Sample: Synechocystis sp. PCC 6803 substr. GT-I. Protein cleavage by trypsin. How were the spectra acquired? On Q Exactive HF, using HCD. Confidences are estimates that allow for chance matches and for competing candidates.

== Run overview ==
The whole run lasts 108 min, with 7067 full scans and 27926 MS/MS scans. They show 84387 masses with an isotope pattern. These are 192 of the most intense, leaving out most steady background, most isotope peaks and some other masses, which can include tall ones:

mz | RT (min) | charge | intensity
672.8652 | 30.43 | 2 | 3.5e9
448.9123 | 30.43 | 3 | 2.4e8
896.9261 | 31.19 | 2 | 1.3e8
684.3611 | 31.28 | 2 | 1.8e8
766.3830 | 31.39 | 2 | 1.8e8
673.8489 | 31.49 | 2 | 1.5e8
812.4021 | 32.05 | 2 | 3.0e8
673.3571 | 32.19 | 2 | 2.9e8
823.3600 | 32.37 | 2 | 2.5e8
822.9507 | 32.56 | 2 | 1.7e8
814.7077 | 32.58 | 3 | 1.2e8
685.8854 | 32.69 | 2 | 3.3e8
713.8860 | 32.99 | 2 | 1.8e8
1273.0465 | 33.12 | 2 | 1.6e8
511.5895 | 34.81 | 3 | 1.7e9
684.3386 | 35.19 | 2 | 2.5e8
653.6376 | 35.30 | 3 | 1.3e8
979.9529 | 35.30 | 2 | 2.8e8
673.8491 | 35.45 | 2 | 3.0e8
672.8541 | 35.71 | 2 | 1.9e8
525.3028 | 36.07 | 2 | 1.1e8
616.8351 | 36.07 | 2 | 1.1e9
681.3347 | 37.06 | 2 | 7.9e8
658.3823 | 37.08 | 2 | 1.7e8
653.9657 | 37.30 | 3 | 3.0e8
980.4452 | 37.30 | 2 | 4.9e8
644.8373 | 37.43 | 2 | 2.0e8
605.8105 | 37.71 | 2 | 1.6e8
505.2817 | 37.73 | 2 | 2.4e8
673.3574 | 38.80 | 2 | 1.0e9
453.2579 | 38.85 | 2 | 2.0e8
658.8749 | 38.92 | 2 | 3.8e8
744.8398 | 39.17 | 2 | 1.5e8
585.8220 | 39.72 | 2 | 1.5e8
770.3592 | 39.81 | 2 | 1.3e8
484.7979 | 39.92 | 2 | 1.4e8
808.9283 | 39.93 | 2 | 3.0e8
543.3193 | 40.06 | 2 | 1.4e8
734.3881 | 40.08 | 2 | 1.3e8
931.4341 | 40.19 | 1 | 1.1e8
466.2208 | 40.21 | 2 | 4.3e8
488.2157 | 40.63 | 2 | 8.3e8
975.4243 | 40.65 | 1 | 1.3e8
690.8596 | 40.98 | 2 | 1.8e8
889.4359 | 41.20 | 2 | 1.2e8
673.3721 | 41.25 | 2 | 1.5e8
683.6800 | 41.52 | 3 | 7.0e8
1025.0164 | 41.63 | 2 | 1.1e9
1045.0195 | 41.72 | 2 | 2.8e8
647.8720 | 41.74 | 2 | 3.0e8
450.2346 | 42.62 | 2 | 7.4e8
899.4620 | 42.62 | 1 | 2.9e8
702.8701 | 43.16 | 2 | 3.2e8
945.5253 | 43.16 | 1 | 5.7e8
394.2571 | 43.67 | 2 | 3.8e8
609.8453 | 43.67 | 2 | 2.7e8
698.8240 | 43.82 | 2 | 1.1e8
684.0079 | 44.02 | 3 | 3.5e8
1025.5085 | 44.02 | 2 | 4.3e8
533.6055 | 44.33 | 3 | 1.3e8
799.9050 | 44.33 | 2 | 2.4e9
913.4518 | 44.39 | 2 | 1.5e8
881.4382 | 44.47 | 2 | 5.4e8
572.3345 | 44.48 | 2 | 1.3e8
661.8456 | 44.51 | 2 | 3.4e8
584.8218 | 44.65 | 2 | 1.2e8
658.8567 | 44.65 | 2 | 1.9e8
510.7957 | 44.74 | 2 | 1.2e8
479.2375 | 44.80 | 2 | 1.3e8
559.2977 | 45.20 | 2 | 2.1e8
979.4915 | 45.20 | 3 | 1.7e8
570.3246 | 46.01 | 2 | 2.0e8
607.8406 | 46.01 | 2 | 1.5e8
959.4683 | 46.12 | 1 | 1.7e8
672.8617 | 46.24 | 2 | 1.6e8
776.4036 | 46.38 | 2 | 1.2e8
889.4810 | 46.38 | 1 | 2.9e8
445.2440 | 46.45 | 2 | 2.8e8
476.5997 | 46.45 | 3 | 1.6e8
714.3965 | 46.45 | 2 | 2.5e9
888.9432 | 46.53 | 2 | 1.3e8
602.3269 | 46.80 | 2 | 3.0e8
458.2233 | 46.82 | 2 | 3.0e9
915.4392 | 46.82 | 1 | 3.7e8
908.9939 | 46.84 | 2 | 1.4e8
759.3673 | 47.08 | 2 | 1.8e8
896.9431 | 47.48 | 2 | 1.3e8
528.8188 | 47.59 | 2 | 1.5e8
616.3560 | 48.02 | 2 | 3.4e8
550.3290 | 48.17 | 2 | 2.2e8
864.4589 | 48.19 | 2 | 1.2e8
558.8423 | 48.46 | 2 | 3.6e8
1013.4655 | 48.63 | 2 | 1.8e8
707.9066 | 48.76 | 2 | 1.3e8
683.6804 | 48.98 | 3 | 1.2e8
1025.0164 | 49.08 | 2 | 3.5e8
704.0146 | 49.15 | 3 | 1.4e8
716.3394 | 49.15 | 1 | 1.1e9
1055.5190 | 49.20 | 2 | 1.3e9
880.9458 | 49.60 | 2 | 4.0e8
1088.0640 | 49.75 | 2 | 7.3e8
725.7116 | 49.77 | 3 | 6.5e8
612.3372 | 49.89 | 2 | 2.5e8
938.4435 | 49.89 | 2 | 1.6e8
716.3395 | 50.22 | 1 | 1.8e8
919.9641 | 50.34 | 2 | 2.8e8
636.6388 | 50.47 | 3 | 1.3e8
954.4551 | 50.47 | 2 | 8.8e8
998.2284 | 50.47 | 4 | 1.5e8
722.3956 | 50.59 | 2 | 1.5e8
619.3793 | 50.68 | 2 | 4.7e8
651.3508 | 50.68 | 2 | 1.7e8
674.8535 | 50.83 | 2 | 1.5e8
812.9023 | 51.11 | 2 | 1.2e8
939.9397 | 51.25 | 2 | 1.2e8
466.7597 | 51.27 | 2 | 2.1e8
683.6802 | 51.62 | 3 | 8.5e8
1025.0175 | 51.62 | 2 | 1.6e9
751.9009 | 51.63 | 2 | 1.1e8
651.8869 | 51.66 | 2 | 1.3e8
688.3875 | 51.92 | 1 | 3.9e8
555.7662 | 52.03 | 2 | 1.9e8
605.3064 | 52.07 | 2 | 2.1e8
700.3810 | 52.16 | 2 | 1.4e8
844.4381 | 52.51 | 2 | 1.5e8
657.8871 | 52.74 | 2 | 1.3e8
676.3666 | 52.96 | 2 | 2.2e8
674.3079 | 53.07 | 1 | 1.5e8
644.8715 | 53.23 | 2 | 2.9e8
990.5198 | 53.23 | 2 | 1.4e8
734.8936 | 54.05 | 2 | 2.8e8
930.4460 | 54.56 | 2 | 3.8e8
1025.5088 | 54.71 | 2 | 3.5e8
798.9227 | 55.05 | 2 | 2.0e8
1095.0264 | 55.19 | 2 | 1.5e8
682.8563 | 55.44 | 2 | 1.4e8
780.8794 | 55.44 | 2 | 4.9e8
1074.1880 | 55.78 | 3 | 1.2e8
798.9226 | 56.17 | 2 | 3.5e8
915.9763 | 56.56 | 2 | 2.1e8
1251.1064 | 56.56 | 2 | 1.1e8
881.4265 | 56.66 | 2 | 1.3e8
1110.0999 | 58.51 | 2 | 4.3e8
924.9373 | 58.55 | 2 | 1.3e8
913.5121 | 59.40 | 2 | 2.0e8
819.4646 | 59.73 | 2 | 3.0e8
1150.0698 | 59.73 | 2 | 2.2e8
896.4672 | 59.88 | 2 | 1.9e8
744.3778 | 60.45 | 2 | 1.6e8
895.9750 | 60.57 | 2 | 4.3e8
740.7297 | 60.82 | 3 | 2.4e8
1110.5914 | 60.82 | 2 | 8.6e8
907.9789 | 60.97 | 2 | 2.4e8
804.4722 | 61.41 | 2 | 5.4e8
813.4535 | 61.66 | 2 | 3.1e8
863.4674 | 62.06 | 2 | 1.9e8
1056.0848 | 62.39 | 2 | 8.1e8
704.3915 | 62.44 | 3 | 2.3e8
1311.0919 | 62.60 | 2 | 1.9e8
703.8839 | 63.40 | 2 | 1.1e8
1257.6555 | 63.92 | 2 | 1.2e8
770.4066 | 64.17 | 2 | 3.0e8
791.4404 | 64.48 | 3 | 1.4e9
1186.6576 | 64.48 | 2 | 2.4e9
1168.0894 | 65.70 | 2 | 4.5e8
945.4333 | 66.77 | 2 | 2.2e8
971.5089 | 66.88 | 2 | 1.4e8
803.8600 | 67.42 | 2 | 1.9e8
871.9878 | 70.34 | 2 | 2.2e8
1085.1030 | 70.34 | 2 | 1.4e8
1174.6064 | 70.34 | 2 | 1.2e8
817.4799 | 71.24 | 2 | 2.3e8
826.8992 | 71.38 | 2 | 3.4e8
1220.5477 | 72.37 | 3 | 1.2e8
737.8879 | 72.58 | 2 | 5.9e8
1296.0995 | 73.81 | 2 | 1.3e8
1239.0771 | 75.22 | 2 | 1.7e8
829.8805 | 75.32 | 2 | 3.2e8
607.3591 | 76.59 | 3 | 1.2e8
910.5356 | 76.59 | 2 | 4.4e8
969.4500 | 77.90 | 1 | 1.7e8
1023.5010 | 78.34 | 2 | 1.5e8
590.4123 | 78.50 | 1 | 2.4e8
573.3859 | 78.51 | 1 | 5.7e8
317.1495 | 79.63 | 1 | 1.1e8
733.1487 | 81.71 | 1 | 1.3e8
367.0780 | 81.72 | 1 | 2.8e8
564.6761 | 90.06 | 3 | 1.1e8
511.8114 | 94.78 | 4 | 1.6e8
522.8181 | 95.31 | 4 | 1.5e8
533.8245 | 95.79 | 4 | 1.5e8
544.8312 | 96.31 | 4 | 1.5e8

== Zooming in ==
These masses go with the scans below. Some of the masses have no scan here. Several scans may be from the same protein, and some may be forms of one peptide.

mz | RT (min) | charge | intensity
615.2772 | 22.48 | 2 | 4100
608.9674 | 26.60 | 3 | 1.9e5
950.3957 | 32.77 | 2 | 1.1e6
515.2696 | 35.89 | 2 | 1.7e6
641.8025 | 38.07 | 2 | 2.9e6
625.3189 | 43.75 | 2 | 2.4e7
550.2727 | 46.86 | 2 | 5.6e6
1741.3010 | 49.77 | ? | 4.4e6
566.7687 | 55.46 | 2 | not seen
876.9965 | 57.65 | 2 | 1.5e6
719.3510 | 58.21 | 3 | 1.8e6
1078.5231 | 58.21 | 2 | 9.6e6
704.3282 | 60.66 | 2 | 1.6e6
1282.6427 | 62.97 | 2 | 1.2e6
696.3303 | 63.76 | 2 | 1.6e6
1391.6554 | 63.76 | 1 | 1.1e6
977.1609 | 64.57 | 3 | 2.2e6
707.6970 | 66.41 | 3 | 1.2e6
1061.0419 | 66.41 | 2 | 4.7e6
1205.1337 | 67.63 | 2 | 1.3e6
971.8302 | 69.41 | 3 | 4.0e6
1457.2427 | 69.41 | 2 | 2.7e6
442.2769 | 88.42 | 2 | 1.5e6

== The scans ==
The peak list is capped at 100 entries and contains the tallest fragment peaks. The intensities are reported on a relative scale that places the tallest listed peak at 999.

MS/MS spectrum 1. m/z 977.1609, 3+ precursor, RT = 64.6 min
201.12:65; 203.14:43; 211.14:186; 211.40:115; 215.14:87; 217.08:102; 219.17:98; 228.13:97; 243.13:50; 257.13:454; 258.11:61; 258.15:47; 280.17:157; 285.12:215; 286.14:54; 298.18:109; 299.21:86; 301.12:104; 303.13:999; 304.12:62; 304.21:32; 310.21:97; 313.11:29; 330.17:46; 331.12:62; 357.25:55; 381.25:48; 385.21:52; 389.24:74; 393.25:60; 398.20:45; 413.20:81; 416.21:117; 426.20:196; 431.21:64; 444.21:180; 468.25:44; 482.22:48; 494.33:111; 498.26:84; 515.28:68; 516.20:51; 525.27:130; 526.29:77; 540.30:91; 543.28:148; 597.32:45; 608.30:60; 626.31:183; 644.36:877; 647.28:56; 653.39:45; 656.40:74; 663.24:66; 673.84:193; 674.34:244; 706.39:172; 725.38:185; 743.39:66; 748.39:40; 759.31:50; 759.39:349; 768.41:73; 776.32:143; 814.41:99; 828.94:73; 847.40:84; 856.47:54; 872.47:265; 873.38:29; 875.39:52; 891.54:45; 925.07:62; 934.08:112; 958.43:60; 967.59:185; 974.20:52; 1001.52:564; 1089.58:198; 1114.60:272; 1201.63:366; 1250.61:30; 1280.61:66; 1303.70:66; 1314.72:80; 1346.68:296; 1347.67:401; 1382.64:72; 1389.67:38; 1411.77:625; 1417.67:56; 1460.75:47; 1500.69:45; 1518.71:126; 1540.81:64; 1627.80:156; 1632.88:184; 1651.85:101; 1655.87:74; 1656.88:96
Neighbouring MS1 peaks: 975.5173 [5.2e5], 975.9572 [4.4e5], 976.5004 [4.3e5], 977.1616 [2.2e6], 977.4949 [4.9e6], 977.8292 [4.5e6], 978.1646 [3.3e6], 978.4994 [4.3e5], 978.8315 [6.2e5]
Assigned peaks: 389.24 is y3 | 644.36 is y6 | 759.39 is y7 | 872.47 is y8 | 1001.52 is y9 | 1114.60 is y10 | 1201.63 is y11 | 1314.72 is y12 | 1411.77 is y13 | 706.39 is y13++ | 1540.81 is y14 | 331.12 is b4 | 444.21 is b5 | 543.28 is b6 | 743.39 is b8 | 856.47 is b9 | 1389.67 is b14 | 1518.71 is b15 | 258.15 is y2-H2O | 1651.85 is y15-NH3 | 313.11 is b4-H2O | 426.20 is b5-H2O | 525.27 is b6-H2O | 626.31 is b7-H2O | 725.38 is b8-H2O | 1500.69 is b15-H2O | 416.21 is a5 | 515.28 is a6 | 280.17 is int(PLS-H2O) | 286.14 is int(DGL) | 298.18 is int(PLS) | 330.17 is int(SIE) | 385.21 is int(DGLV) | 413.20 is int(IDPS) | 468.25 is int(QEPL) | 498.26 is int(PSALE) | 540.30 is int(PLSIE) | 653.39 is int(PLSIEI)
First choice: SADGLVTVLM(+15.99)SGNQEPLSIEIDPSALEK
How sure: almost certain, 99%

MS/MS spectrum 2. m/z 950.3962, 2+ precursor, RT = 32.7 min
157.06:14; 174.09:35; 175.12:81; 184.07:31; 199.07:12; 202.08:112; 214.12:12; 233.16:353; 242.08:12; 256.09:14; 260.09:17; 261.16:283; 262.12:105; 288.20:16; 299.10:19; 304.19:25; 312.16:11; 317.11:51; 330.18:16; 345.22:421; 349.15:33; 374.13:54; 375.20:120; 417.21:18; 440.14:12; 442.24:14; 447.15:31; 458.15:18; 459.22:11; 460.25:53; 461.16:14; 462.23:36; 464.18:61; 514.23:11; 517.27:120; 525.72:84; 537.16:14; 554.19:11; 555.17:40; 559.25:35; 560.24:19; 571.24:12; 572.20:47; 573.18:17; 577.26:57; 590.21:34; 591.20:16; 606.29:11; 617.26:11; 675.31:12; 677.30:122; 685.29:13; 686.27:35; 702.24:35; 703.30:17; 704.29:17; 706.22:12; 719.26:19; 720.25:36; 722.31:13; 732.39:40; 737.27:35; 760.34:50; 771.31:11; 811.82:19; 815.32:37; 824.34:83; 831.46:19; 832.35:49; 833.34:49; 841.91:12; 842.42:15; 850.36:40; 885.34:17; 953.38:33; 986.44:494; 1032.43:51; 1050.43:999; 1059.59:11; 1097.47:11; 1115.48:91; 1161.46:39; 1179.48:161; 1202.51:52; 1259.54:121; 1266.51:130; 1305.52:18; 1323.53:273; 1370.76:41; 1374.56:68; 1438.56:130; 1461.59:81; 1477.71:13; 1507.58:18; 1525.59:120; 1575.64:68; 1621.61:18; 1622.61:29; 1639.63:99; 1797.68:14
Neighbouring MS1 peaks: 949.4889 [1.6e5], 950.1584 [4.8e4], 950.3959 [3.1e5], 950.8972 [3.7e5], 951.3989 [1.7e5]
Assigned peaks: 175.12 is y1 | 288.20 is y2 | 345.22 is y3 | 460.25 is y4 | 517.27 is y5 | 677.30 is y6 | 824.34 is y7 | 953.38 is y8 | 1050.43 is y9 | 525.72 is y9++ | 1179.48 is y10 | 1266.51 is y11 | 1323.53 is y12 | 1438.56 is y13 | 1525.59 is y14 | 1639.63 is y15 | 261.16 is b2 | 375.20 is b3 | 462.23 is b4 | 577.26 is b5 | 850.36 is b8 | 442.24 is y4-H2O | 760.34 is y7-CH4SO | 986.44 is y9-CH4SO | 1032.43 is y9-H2O | 1115.48 is y10-CH4SO | 1161.46 is y10-H2O | 1202.51 is y11-CH4SO | 1259.54 is y12-CH4SO | 1305.52 is y12-H2O | 1374.56 is y13-CH4SO | 1461.59 is y14-CH4SO | 1507.58 is y14-H2O | 1575.64 is y15-CH4SO | 1621.61 is y15-H2O | 1622.61 is y15-NH3 | 885.34 is y16-NH3++ | 559.25 is b5-H2O | 560.24 is b5-NH3 | 617.26 is b6-NH3 | 703.30 is b7-H2O | 704.29 is b7-NH3 | 832.35 is b8-H2O | 833.34 is b8-NH3 | 233.16 is a2 | 174.09 is int(NS-CO) | 184.07 is int(NS-H2O) | 202.08 is int(NS) | 242.08 is int(SDG-H2O) | 260.09 is int(SDG) | 262.12 is int(FN) | 299.10 is int(NSD-H2O) | 317.11 is int(NSD) | 349.15 is int(FNS) | 464.18 is int(FNSD) | 706.22 is int(PEM(+15.99)C(+57.02)GN(+0.98))
First choice: IFNSDGSEPEM(+15.99)C(+57.02)GN(+0.98)GIR
How sure: almost certain, 99%

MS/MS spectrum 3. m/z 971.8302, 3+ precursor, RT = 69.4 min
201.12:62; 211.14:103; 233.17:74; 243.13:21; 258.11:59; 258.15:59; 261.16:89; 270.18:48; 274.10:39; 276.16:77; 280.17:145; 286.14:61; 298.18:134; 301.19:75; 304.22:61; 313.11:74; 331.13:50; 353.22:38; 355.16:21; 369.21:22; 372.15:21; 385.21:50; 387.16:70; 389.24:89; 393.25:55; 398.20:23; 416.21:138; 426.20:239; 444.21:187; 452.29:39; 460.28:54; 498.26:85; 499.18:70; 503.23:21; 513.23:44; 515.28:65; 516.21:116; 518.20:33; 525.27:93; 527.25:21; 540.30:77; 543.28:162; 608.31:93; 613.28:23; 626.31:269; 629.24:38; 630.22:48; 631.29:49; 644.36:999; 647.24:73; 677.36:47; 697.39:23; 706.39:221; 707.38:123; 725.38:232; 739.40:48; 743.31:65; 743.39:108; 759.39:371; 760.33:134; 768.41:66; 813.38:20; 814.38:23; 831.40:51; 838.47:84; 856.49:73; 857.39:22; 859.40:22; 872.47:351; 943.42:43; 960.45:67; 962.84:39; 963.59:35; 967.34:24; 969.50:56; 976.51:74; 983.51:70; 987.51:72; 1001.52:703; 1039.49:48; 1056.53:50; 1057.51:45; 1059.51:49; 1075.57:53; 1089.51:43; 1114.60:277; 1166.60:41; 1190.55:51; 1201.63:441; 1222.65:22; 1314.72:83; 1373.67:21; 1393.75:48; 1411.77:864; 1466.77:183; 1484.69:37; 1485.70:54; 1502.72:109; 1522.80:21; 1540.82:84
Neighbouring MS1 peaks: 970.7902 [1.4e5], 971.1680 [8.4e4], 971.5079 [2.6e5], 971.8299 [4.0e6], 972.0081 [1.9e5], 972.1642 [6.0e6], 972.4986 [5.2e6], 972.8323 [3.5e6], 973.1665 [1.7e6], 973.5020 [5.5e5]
Compared with scan 1, this peptide measures about 15.99 Da lighter. Shared peaks include scan 1's y8, y9, y10, y11, y12, y13, y13++ and y14. Shifted by that mass: scan 1's b14 to 1373.67, b15 to 1502.72.
Assigned peaks: 276.16 is y2 | 389.24 is y3 | 460.28 is y4 | 644.36 is y6 | 759.39 is y7 | 872.47 is y8 | 1001.52 is y9 | 1114.60 is y10 | 1201.63 is y11 | 1314.72 is y12 | 1411.77 is y13 | 706.39 is y13++ | 1540.82 is y14 | 274.10 is b3 | 331.13 is b4 | 444.21 is b5 | 543.28 is b6 | 743.39 is b8 | 856.49 is b9 | 987.51 is b10 | 1373.67 is b14 | 1502.72 is b15 | 258.15 is y2-H2O | 983.51 is y9-H2O | 1393.75 is y13-H2O | 697.39 is y13-H2O++ | 1522.80 is y14-H2O | 313.11 is b4-H2O | 426.20 is b5-H2O | 525.27 is b6-H2O | 626.31 is b7-H2O | 725.38 is b8-H2O | 838.47 is b9-H2O | 969.50 is b10-H2O | 1056.53 is b11-H2O | 1484.69 is b15-H2O | 1485.70 is b15-NH3 | 416.21 is a5 | 515.28 is a6 | 201.12 is int(VT) | 211.14 is int(PL) | 243.13 is int(IE) | 258.11 is int(QE) | 270.18 is int(GLV) | 280.17 is int(PLS-H2O) | 286.14 is int(DGL) | 298.18 is int(PLS) | 355.16 is int(QEP) | 369.21 is int(PSAL) | 372.15 is int(NQE) | 385.21 is int(DGLV) | 387.16 is int(SGNQ) | 498.26 is int(PSALE) | 540.30 is int(PLSIE)
First choice: SADGLVTVLMSGNQEPLSIEIDPSALEK
How sure: almost certain, 99%

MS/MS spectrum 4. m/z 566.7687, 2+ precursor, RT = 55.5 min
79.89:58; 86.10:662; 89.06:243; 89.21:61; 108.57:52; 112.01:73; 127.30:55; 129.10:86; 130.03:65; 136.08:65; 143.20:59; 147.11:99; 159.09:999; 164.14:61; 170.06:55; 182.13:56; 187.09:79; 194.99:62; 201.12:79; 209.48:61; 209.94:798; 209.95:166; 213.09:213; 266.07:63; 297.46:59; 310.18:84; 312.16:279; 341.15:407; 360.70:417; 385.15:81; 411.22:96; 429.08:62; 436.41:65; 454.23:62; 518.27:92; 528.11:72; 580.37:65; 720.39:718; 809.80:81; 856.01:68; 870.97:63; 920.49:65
Assigned peaks: 147.11 is y1 | 310.18 is y2 | 720.39 is y6 | 360.70 is y6++ | 129.10 is y1-H2O | 385.15 is a3 | 312.16 is int(PDV) | 411.22 is int(PDVV) | 136.08 is imm. Y | 159.09 is imm. W
First choice: (-17.03)-QDWPDVVYK
How sure: highly likely, 90%

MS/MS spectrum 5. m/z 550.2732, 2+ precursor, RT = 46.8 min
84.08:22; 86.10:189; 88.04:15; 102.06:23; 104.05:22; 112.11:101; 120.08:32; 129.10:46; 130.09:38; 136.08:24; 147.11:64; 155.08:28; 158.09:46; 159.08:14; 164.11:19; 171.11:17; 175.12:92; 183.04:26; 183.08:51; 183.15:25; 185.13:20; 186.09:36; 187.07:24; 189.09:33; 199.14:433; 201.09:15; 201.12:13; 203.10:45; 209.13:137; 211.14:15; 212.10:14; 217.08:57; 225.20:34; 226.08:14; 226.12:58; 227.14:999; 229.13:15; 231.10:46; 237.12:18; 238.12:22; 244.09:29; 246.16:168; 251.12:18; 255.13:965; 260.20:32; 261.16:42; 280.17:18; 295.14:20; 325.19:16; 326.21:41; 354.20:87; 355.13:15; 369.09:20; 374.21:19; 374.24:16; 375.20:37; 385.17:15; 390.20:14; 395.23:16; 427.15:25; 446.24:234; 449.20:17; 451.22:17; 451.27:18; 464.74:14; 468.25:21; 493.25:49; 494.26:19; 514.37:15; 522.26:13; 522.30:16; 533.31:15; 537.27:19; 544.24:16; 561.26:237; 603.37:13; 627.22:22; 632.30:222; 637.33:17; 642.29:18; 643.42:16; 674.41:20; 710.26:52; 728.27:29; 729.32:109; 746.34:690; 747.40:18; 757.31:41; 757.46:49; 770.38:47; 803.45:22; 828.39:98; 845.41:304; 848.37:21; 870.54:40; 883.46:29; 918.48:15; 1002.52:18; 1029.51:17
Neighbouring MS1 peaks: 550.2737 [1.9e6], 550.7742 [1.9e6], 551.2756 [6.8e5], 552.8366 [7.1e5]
Assigned peaks: -
First choice: none found

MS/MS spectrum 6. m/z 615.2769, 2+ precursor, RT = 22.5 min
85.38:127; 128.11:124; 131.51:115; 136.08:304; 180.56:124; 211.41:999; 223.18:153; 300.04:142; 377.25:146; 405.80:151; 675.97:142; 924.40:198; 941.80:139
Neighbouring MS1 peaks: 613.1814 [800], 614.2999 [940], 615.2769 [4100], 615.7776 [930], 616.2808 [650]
Assigned peaks: 924.40 is b9 | 136.08 is imm. Y
First choice: AAYAESTETMR
How sure: about even, 60%
Other contenders: anything else - about even, 40%

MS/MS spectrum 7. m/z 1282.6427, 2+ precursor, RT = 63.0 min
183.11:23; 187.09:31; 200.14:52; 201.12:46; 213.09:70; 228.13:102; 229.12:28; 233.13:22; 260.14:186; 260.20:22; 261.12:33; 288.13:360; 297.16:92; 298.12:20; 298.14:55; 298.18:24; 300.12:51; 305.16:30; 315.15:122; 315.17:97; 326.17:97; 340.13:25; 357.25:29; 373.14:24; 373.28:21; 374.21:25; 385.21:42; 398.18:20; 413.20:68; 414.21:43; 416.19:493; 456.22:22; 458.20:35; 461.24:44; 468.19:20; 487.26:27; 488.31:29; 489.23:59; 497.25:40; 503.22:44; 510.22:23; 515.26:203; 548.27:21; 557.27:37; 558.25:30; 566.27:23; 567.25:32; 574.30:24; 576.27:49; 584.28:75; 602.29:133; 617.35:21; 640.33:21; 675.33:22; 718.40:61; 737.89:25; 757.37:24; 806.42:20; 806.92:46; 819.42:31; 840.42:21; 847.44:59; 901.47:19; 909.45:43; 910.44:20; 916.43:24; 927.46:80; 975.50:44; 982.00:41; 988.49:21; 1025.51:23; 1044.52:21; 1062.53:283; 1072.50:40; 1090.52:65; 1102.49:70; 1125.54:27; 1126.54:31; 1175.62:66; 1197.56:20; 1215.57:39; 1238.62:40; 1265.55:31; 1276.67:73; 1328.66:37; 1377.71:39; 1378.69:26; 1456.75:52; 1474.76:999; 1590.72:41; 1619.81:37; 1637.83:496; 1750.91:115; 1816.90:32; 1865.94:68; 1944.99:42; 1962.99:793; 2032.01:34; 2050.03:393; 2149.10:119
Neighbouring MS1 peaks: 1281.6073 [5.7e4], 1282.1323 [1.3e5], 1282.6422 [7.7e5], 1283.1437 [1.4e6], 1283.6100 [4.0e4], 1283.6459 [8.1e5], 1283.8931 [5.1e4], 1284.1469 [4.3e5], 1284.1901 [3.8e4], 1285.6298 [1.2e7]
Assigned peaks: 260.20 is y2 | 373.28 is y3 | 488.31 is y4 | 617.35 is y5 | 718.40 is y6 | 847.44 is y7 | 975.50 is y8 | 1062.53 is y9 | 1175.62 is y10 | 1276.67 is y11 | 1377.71 is y12 | 1474.76 is y13 | 737.89 is y13++ | 1637.83 is y14 | 819.42 is y14++ | 1750.91 is y15 | 1865.94 is y16 | 1962.99 is y17 | 982.00 is y17++ | 2050.03 is y18 | 1025.51 is y18++ | 2149.10 is y19 | 288.13 is b2 | 416.19 is b3 | 515.26 is b4 | 602.29 is b5 | 927.46 is b8 | 1090.52 is b9 | 1044.52 is y9-H2O | 1456.75 is y13-H2O | 1619.81 is y14-H2O | 1944.99 is y17-H2O | 2032.01 is y18-H2O | 398.18 is b3-H2O | 497.25 is b4-H2O | 584.28 is b5-H2O | 909.45 is b8-H2O | 910.44 is b8-NH3 | 1072.50 is b9-H2O | 260.14 is a2 | 487.26 is a4 | 574.30 is a5 | 183.11 is int(IS-H2O) | 200.14 is int(QV-CO) | 201.12 is int(IS) | 213.09 is int(PD) | 228.13 is int(QV) | 229.12 is int(DI) | 233.13 is int(YP-CO) | 261.12 is int(YP) | 297.16 is int(QVS-H2O) | 300.12 is int(SPD) | 315.15 is int(WQ) | 315.17 is int(QVS) | 326.17 is int(PDI) | 374.21 is int(IYP) | 413.20 is int(SPDI) | 414.21 is int(WQV) | 489.23 is int(PDIY)
First choice: TWQVSPDIYPTTISQETEDLLK
How sure: almost certain, 99%

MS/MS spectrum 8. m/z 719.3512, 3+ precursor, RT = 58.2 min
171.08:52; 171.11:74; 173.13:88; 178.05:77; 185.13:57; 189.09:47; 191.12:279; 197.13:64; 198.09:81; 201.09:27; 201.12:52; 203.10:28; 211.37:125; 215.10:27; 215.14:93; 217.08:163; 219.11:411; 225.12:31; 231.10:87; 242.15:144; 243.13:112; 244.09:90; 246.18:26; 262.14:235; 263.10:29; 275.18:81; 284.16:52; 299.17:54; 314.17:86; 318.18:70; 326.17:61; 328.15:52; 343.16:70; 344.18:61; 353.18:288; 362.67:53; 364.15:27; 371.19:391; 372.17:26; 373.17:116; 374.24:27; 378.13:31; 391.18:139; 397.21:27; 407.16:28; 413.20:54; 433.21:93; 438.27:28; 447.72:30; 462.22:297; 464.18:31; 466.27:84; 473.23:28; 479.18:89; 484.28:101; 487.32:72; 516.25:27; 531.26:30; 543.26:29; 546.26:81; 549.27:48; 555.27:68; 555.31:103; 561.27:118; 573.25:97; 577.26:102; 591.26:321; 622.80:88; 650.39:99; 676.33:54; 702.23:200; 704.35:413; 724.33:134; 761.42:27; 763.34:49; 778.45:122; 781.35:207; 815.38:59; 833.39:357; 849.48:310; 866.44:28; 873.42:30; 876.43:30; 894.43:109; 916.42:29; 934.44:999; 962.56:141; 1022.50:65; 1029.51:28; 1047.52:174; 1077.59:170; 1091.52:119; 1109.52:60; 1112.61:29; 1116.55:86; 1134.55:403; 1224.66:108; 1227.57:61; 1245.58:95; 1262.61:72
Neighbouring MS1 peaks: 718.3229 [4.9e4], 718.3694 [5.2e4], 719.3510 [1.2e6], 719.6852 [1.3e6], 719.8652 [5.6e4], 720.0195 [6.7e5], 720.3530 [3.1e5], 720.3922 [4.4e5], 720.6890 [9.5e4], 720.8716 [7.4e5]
Assigned peaks: 262.14 is y2 | 391.18 is y3 | 462.22 is y4 | 591.26 is y5 | 704.35 is y6 | 833.39 is y7 | 934.44 is y8 | 1047.52 is y9 | 1134.55 is y10 | 1262.61 is y11 | 219.11 is b2 | 318.18 is b3 | 433.21 is b4 | 561.27 is b5 | 724.33 is b6 | 781.35 is b7 | 894.43 is b8 | 1022.50 is b9 | 1109.52 is b10 | 373.17 is y3-H2O | 573.25 is y5-H2O | 815.38 is y7-H2O | 916.42 is y8-H2O | 1029.51 is y9-H2O | 1116.55 is y10-H2O | 1245.58 is y11-NH3 | 622.80 is y11-H2O++ | 543.26 is b5-H2O | 763.34 is b7-H2O | 876.43 is b8-H2O | 1091.52 is b10-H2O | 191.12 is a2 | 866.44 is a8 | 171.11 is int(AV) | 173.13 is int(SL-CO) | 197.13 is int(LT-H2O) | 201.09 is int(EA) | 201.12 is int(SL) | 203.10 is int(TE-CO) | 215.10 is int(VD) | 215.14 is int(LT) | 225.12 is int(EL-H2O) | 231.10 is int(TE) | 242.15 is int(LQ) | 243.13 is int(EL) | 244.09 is int(DQ) | 299.17 is int(GLQ) | 314.17 is int(LEA) | 326.17 is int(LTE-H2O) | 343.16 is int(VDQ) | 344.18 is int(LTE) | 372.17 is int(ELE) | 407.16 is int(DQY) | 464.18 is int(DQYG) | 473.23 is int(TELE)
First choice: FAVDQYGLQSLTELEAEDK
How sure: almost certain, 99%

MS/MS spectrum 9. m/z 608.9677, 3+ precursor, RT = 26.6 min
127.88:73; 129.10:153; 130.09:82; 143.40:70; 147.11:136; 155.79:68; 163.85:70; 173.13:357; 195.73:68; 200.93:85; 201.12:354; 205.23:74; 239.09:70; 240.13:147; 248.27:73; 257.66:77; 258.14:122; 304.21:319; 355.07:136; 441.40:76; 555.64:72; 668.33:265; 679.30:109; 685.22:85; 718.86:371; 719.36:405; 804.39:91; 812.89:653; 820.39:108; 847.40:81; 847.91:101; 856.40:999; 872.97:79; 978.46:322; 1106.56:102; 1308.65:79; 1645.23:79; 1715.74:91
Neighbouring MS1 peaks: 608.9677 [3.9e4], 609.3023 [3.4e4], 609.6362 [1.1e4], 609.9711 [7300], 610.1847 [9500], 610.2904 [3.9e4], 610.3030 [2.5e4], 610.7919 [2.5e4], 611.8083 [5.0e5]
Assigned peaks: 147.11 is y1 | 978.46 is y8 | 1106.56 is y9 | 668.33 is y12++ | 718.86 is y13++ | 812.89 is y15++ | 856.40 is y16++ | 201.12 is b2 | 258.14 is b3 | 129.10 is y1-H2O | 130.09 is y1-NH3 | 847.40 is y16-H2O++ | 240.13 is b3-H2O | 173.13 is a2 | 719.36 is y13++ iso1 | 847.91 is y16-H2O++ iso1
First choice: LSGMTGTAKTEETELEK
How sure: almost certain, 99%

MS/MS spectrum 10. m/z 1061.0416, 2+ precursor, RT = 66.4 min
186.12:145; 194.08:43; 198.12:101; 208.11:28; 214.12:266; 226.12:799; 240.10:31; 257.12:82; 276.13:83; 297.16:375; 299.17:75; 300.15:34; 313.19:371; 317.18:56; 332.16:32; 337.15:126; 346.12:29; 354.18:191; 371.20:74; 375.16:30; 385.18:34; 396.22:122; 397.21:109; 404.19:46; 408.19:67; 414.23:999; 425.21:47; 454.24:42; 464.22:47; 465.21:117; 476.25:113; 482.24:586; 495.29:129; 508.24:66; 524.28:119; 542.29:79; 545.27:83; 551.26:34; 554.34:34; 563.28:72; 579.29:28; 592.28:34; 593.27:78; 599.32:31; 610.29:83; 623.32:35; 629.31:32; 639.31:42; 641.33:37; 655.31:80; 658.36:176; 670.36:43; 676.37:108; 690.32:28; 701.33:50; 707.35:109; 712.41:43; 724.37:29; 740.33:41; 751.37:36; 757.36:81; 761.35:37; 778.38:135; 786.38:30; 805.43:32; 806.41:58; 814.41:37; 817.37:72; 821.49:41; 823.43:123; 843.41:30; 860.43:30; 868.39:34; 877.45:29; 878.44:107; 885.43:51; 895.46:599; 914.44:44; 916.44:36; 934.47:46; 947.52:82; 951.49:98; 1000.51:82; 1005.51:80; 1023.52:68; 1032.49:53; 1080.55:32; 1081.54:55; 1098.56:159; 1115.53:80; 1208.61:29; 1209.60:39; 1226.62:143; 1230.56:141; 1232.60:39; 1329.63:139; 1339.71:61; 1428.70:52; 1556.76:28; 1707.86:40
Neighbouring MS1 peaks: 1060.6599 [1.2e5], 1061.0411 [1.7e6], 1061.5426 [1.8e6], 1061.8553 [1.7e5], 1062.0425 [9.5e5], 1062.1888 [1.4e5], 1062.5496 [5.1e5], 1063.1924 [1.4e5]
Assigned peaks: 317.18 is y3 | 414.23 is y4 | 542.29 is y5 | 670.36 is y6 | 895.46 is y8 | 1023.52 is y9 | 214.12 is b2 | 313.19 is b3 | 476.25 is b4 | 563.28 is b5 | 676.37 is b6 | 823.43 is b7 | 951.49 is b8 | 1098.56 is b9 | 1226.62 is b10 | 1707.86 is b14 | 299.17 is y3-H2O | 300.15 is y3-NH3 | 396.22 is y4-H2O | 397.21 is y4-NH3 | 878.44 is y8-NH3 | 1428.70 is y12-NH3 | 545.27 is b5-H2O | 658.36 is b6-H2O | 805.43 is b7-H2O | 806.41 is b7-NH3 | 934.47 is b8-NH3 | 1080.55 is b9-H2O | 1081.54 is b9-NH3 | 1208.61 is b10-H2O | 1209.60 is b10-NH3 | 186.12 is a2 | 198.12 is int(QP-CO) | 226.12 is int(QP) | 257.12 is int(QQ) | 276.13 is int(FQ) | 297.16 is int(PQA) | 354.18 is int(QPQ) | 385.18 is int(QQQ) | 404.19 is int(QFQ) | 425.21 is int(QPQA) | 482.24 is int(QPQQ) | 551.26 is int(FQFQ) | 579.29 is int(PQQQP) | 707.35 is int(PQQQPQ)
First choice: NVVYSLFQFQPQQQPQAV
How sure: almost certain, 99%

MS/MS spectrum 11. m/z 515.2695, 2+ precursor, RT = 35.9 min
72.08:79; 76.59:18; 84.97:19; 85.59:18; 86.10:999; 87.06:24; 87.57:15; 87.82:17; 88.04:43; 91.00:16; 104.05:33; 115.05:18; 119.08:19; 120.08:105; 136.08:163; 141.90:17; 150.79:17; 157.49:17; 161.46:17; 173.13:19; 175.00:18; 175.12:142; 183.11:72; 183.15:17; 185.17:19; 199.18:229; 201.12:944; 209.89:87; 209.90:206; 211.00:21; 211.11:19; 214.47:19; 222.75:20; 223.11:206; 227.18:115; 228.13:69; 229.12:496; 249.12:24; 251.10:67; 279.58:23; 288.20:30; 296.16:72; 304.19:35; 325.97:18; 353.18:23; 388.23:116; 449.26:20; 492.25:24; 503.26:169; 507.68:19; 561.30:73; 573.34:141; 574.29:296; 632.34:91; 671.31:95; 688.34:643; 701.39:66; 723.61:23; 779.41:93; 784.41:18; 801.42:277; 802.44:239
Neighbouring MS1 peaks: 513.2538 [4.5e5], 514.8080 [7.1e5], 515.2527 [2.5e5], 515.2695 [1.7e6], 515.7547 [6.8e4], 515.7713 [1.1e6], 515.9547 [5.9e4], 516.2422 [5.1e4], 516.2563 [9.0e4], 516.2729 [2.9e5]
Assigned peaks: 175.12 is y1 | 388.23 is y3 | 503.26 is y4 | 574.29 is y5 | 688.34 is y6 | 801.42 is y7 | 229.12 is b2 | 671.31 is y6-NH3 | 211.11 is b2-H2O | 88.04 is a1 | 201.12 is a2 | 199.18 is int(LL-CO) | 227.18 is int(LL) | 228.13 is int(LN) | 72.08 is imm. V | 86.10 is imm. L/I | 87.06 is imm. N
First choice: DLLNADNVR
How sure: almost certain, 99%

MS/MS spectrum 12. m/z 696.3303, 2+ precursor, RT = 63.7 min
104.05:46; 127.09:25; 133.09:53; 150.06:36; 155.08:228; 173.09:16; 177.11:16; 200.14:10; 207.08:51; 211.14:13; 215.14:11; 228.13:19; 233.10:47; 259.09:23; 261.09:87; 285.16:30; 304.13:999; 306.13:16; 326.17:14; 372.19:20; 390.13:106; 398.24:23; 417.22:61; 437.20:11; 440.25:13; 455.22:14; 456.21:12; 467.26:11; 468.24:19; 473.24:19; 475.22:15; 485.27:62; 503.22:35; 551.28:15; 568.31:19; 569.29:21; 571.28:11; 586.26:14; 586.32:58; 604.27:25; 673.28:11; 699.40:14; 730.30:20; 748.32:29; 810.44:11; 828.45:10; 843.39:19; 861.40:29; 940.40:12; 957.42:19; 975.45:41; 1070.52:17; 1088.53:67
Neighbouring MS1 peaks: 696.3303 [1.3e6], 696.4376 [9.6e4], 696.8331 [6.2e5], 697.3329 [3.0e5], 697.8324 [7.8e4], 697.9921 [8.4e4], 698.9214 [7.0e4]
Assigned peaks: 150.06 is y1 | 207.08 is y2 | 304.13 is y3 | 417.22 is y4 | 261.09 is b2 | 390.13 is b3 | 503.22 is b4 | 604.27 is b5 | 748.32 is b7 | 861.40 is b8 | 975.45 is b9 | 1088.53 is b10 | 586.26 is b5-H2O | 673.28 is b6-H2O | 730.30 is b7-H2O | 843.39 is b8-H2O | 1070.52 is b10-H2O | 233.10 is a2 | 475.22 is a4 | 127.09 is int(PG-CO) | 155.08 is int(PG) | 200.14 is int(LN-CO) | 211.14 is int(LP) | 215.14 is int(LT) | 228.13 is int(LN) | 259.09 is int(EE) | 285.16 is int(GLN) | 372.19 is int(SGLN) | 398.24 is int(GLNL) | 104.05 is imm. M
First choice: MEELTSGLNLPGM
How sure: almost certain, 99%

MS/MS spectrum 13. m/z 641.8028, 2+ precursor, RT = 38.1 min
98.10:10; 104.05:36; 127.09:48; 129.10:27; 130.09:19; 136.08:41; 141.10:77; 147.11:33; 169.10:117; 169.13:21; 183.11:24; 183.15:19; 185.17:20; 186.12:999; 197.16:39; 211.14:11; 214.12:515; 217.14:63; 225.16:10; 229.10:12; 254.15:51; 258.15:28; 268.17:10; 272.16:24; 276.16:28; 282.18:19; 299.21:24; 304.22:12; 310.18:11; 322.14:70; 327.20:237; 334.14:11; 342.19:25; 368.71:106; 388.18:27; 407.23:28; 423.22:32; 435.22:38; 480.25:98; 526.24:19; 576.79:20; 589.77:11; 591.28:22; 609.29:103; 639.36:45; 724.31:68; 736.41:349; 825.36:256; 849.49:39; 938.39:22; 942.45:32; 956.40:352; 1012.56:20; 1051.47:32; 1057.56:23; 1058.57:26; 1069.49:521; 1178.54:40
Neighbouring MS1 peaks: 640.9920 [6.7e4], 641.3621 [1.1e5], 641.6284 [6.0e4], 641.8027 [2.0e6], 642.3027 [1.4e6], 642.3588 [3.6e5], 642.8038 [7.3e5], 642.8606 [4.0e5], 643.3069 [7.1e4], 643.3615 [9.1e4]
Assigned peaks: 147.11 is y1 | 276.16 is y2 | 423.22 is y3 | 480.25 is y4 | 609.29 is y5 | 724.31 is y6 | 825.36 is y7 | 956.40 is y8 | 1069.49 is y9 | 214.12 is b2 | 327.20 is b3 | 129.10 is y1-H2O | 130.09 is y1-NH3 | 258.15 is y2-H2O | 591.28 is y5-H2O | 938.39 is y8-H2O | 1051.47 is y9-H2O | 526.24 is y9-H2O++ | 310.18 is b3-NH3 | 186.12 is a2 | 299.21 is a3 | 334.14 is int(EGF) | 104.05 is imm. M
First choice: NVLMTDEGFEK
How sure: almost certain, 99%
Likely also present: ISAYLPPGGPGVR/2 at m/z 642.36, with 272.16 is b3 | 435.22 is b4 | 639.36 is y7 | 736.41 is y8 | 849.49 is y9 | 1012.56 is y10

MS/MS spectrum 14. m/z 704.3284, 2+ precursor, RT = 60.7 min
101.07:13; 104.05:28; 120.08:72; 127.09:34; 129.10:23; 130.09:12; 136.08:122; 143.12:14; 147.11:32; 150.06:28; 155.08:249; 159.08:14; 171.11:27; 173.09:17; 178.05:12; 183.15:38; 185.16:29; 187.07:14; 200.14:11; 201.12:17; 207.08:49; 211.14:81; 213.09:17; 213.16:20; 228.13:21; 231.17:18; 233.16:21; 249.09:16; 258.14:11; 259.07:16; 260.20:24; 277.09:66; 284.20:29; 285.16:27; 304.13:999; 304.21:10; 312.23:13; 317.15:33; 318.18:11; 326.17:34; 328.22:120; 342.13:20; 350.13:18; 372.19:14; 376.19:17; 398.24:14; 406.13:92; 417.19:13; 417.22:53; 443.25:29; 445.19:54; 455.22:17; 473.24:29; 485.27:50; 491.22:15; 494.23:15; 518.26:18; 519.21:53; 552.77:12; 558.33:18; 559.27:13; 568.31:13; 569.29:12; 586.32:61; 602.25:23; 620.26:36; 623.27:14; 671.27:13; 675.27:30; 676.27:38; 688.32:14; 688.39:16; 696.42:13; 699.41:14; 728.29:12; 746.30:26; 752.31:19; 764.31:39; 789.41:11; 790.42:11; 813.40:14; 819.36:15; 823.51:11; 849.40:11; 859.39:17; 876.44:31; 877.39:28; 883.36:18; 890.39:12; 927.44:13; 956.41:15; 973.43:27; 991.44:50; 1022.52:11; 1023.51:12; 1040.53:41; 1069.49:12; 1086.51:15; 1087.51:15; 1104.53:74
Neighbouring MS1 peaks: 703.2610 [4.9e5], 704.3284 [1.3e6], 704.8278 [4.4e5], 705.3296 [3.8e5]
Compared with scan 12, the neutral mass is about 16.00 Da heavier. Shared peaks include that scan's y1, y2, y3 and y4. Shifted by that mass: that scan's b2 to 277.09, b3 to 406.13, b4 to 519.21, b5 to 620.26, b7 to 764.31.
Assigned peaks: 150.06 is y1 | 207.08 is y2 | 304.13 is y3 | 417.22 is y4 | 277.09 is b2 | 406.13 is b3 | 519.21 is b4 | 620.26 is b5 | 764.31 is b7 | 877.39 is b8 | 991.44 is b9 | 1104.53 is b10 | 213.09 is b2-CH4SO | 259.07 is b2-H2O | 342.13 is b3-CH4SO | 455.22 is b4-CH4SO | 602.25 is b5-H2O | 746.30 is b7-H2O | 813.40 is b8-CH4SO | 859.39 is b8-H2O | 927.44 is b9-CH4SO | 973.43 is b9-H2O | 1040.53 is b10-CH4SO | 1086.51 is b10-H2O | 249.09 is a2 | 491.22 is a4 | 849.40 is a8 | 127.09 is int(PG-CO) | 143.12 is int(GL-CO) | 155.08 is int(PG) | 171.11 is int(GL) | 183.15 is int(LP-CO) | 200.14 is int(LN-CO) | 211.14 is int(LP) | 228.13 is int(LN) | 258.14 is int(SGL) | 285.16 is int(GLN) | 372.19 is int(SGLN) | 398.24 is int(GLNL) | 104.05 is imm. M | 1087.51 is b10-H2O iso1
First choice: M(+15.99)EELTSGLNLPGM
How sure: almost certain, 99%

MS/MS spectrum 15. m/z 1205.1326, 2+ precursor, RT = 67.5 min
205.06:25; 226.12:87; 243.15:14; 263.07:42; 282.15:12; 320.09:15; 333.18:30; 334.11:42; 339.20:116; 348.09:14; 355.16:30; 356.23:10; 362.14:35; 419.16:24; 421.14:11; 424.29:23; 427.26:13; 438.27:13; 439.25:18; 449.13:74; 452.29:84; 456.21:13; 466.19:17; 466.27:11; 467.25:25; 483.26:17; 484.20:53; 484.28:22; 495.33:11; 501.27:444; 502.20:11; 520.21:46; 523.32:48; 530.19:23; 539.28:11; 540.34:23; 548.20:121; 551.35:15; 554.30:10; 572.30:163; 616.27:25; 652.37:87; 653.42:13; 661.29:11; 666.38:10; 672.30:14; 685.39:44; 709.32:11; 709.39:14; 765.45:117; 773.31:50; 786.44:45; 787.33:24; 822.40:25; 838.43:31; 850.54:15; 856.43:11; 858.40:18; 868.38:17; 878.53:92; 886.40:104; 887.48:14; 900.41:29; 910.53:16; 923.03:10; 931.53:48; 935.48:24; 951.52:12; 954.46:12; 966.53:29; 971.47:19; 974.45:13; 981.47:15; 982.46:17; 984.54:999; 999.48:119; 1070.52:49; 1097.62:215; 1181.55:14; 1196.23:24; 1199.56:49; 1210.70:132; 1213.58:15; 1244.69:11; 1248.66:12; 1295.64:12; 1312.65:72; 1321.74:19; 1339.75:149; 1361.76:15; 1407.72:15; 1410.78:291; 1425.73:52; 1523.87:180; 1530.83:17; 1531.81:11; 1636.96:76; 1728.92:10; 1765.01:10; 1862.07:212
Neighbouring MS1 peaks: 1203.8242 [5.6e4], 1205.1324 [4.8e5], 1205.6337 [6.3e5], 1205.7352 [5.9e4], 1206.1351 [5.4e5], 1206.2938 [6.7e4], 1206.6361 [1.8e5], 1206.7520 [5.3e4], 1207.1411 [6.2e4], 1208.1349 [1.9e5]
Assigned peaks: 333.18 is y3 | 501.27 is y5 | 572.30 is y6 | 685.39 is y7 | 786.44 is y8 | 887.48 is y9 | 984.54 is y10 | 1097.62 is y11 | 1210.70 is y12 | 1339.75 is y13 | 1410.78 is y14 | 1523.87 is y15 | 1636.96 is y16 | 1765.01 is y17 | 1862.07 is y18 | 931.53 is y18++ | 362.14 is b3 | 419.16 is b4 | 548.20 is b5 | 773.31 is b7 | 886.40 is b8 | 999.48 is b9 | 1070.52 is b10 | 1199.56 is b11 | 1312.65 is b12 | 1425.73 is b13 | 483.26 is y5-H2O | 554.30 is y6-H2O | 966.53 is y10-H2O | 1321.74 is y13-H2O | 923.03 is y18-NH3++ | 355.16 is b4-CH4SO | 484.20 is b5-CH4SO | 530.19 is b5-H2O | 709.32 is b7-CH4SO | 822.40 is b8-CH4SO | 868.38 is b8-H2O | 935.48 is b9-CH4SO | 981.47 is b9-H2O | 982.46 is b9-NH3 | 1181.55 is b11-H2O | 1248.66 is b12-CH4SO | 1407.72 is b13-H2O | 520.21 is a5 | 858.40 is a8 | 205.06 is int(M(+15.99)G) | 226.12 is int(PQ) | 263.07 is int(DM(+15.99)) | 320.09 is int(DM(+15.99)G) | 334.11 is int(M(+15.99)GE) | 339.20 is int(PQL) | 427.26 is int(LLAE) | 449.13 is int(DM(+15.99)GE) | 452.29 is int(PQLL) | 484.28 is int(PTTLA) | 523.32 is int(PQLLA) | 652.37 is int(PQLLAE)
First choice: VDM(+15.99)GEPQLLAELIPTTLAPAGEK
How sure: almost certain, 99%

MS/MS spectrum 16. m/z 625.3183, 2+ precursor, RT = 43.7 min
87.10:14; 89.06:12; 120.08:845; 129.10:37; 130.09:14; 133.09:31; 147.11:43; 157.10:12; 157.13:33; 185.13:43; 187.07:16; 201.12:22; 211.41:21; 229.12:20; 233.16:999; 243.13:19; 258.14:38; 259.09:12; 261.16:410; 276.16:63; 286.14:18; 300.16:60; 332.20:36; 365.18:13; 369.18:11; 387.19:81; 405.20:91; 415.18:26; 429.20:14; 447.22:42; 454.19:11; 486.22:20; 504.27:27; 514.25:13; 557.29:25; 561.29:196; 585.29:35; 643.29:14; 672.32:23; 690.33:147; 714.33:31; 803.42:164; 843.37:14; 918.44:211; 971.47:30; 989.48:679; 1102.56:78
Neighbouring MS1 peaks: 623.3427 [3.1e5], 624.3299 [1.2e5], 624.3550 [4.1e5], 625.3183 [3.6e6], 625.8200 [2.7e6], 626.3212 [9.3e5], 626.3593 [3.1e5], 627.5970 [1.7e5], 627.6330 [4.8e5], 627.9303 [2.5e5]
Assigned peaks: 147.11 is y1 | 276.16 is y2 | 405.20 is y3 | 504.27 is y4 | 561.29 is y5 | 690.33 is y6 | 803.42 is y7 | 918.44 is y8 | 989.48 is y9 | 1102.56 is y10 | 261.16 is b2 | 332.20 is b3 | 447.22 is b4 | 129.10 is y1-H2O | 130.09 is y1-NH3 | 258.14 is y2-H2O | 387.19 is y3-H2O | 672.32 is y6-H2O | 971.47 is y9-H2O | 233.16 is a2 | 157.10 is int(GV) | 157.13 is int(LA-CO) | 185.13 is int(LA) | 187.07 is int(AD) | 201.12 is int(DL-CO) | 229.12 is int(DL) | 243.13 is int(LE) | 259.09 is int(EE) | 286.14 is int(EGV) | 300.16 is int(LAD) | 415.18 is int(DLEG) | 429.20 is int(ADLE) | 120.08 is imm. F
First choice: FLADLEGVEEK
How sure: almost certain, 99%

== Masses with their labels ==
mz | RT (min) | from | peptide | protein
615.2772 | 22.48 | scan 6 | AAYAESTETMR (uncertain) | slr1847, if the peptide is right
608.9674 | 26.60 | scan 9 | LSGMTGTAKTEETELEK | secA
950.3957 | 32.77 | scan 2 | IFNSDGSEPEM(+15.99)C(+57.02)GN(+0.98)GIR | dapF
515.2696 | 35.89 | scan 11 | DLLNADNVR | Slr1576 protein (P74609)
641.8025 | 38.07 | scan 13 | NVLMTDEGFEK | secA
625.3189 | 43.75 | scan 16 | FLADLEGVEEK | dapF
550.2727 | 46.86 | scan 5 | no label | -
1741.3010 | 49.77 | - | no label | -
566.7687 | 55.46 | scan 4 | (-17.03)-QDWPDVVYK | secA
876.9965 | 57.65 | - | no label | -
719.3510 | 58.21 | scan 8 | FAVDQYGLQSLTELEAEDK | secA
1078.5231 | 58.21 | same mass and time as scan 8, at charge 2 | FAVDQYGLQSLTELEAEDK | secA
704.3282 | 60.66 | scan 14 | M(+15.99)EELTSGLNLPGM | slr1847
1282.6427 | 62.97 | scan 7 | TWQVSPDIYPTTISQETEDLLK | secA
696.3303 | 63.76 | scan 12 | MEELTSGLNLPGM | slr1847
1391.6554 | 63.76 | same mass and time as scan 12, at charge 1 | MEELTSGLNLPGM | slr1847
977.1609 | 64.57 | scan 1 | SADGLVTVLM(+15.99)SGNQEPLSIEIDPSALEK | slr1847
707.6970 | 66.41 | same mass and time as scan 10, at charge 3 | NVVYSLFQFQPQQQPQAV | secA
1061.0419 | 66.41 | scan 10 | NVVYSLFQFQPQQQPQAV | secA
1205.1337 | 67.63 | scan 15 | VDM(+15.99)GEPQLLAELIPTTLAPAGEK | dapF
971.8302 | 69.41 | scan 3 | SADGLVTVLMSGNQEPLSIEIDPSALEK | slr1847
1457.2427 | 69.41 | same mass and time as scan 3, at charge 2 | SADGLVTVLMSGNQEPLSIEIDPSALEK | slr1847
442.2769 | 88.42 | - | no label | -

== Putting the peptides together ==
- Scans 1, 3, 12 and 14: 2 peptides of Nucleoid-associated protein slr1847 (slr1847, P73057). These scans cover residues 47-74 and 102-114 of its 114 residues. Scan 6 may belong here too.
- Scans 2, 15 and 16: 3 peptides of Diaminopimelate epimerase (dapF, P74667). These scans cover residues 64-80, 85-95 and 118-140 of its 279 residues.
- Scans 4, 7, 8, 9, 10 and 13: 6 peptides of Protein translocase subunit SecA (secA, Q55709). These scans cover residues 263-273, 371-387, 405-413, 557-578, 583-601 and 915-932 of its 932 residues.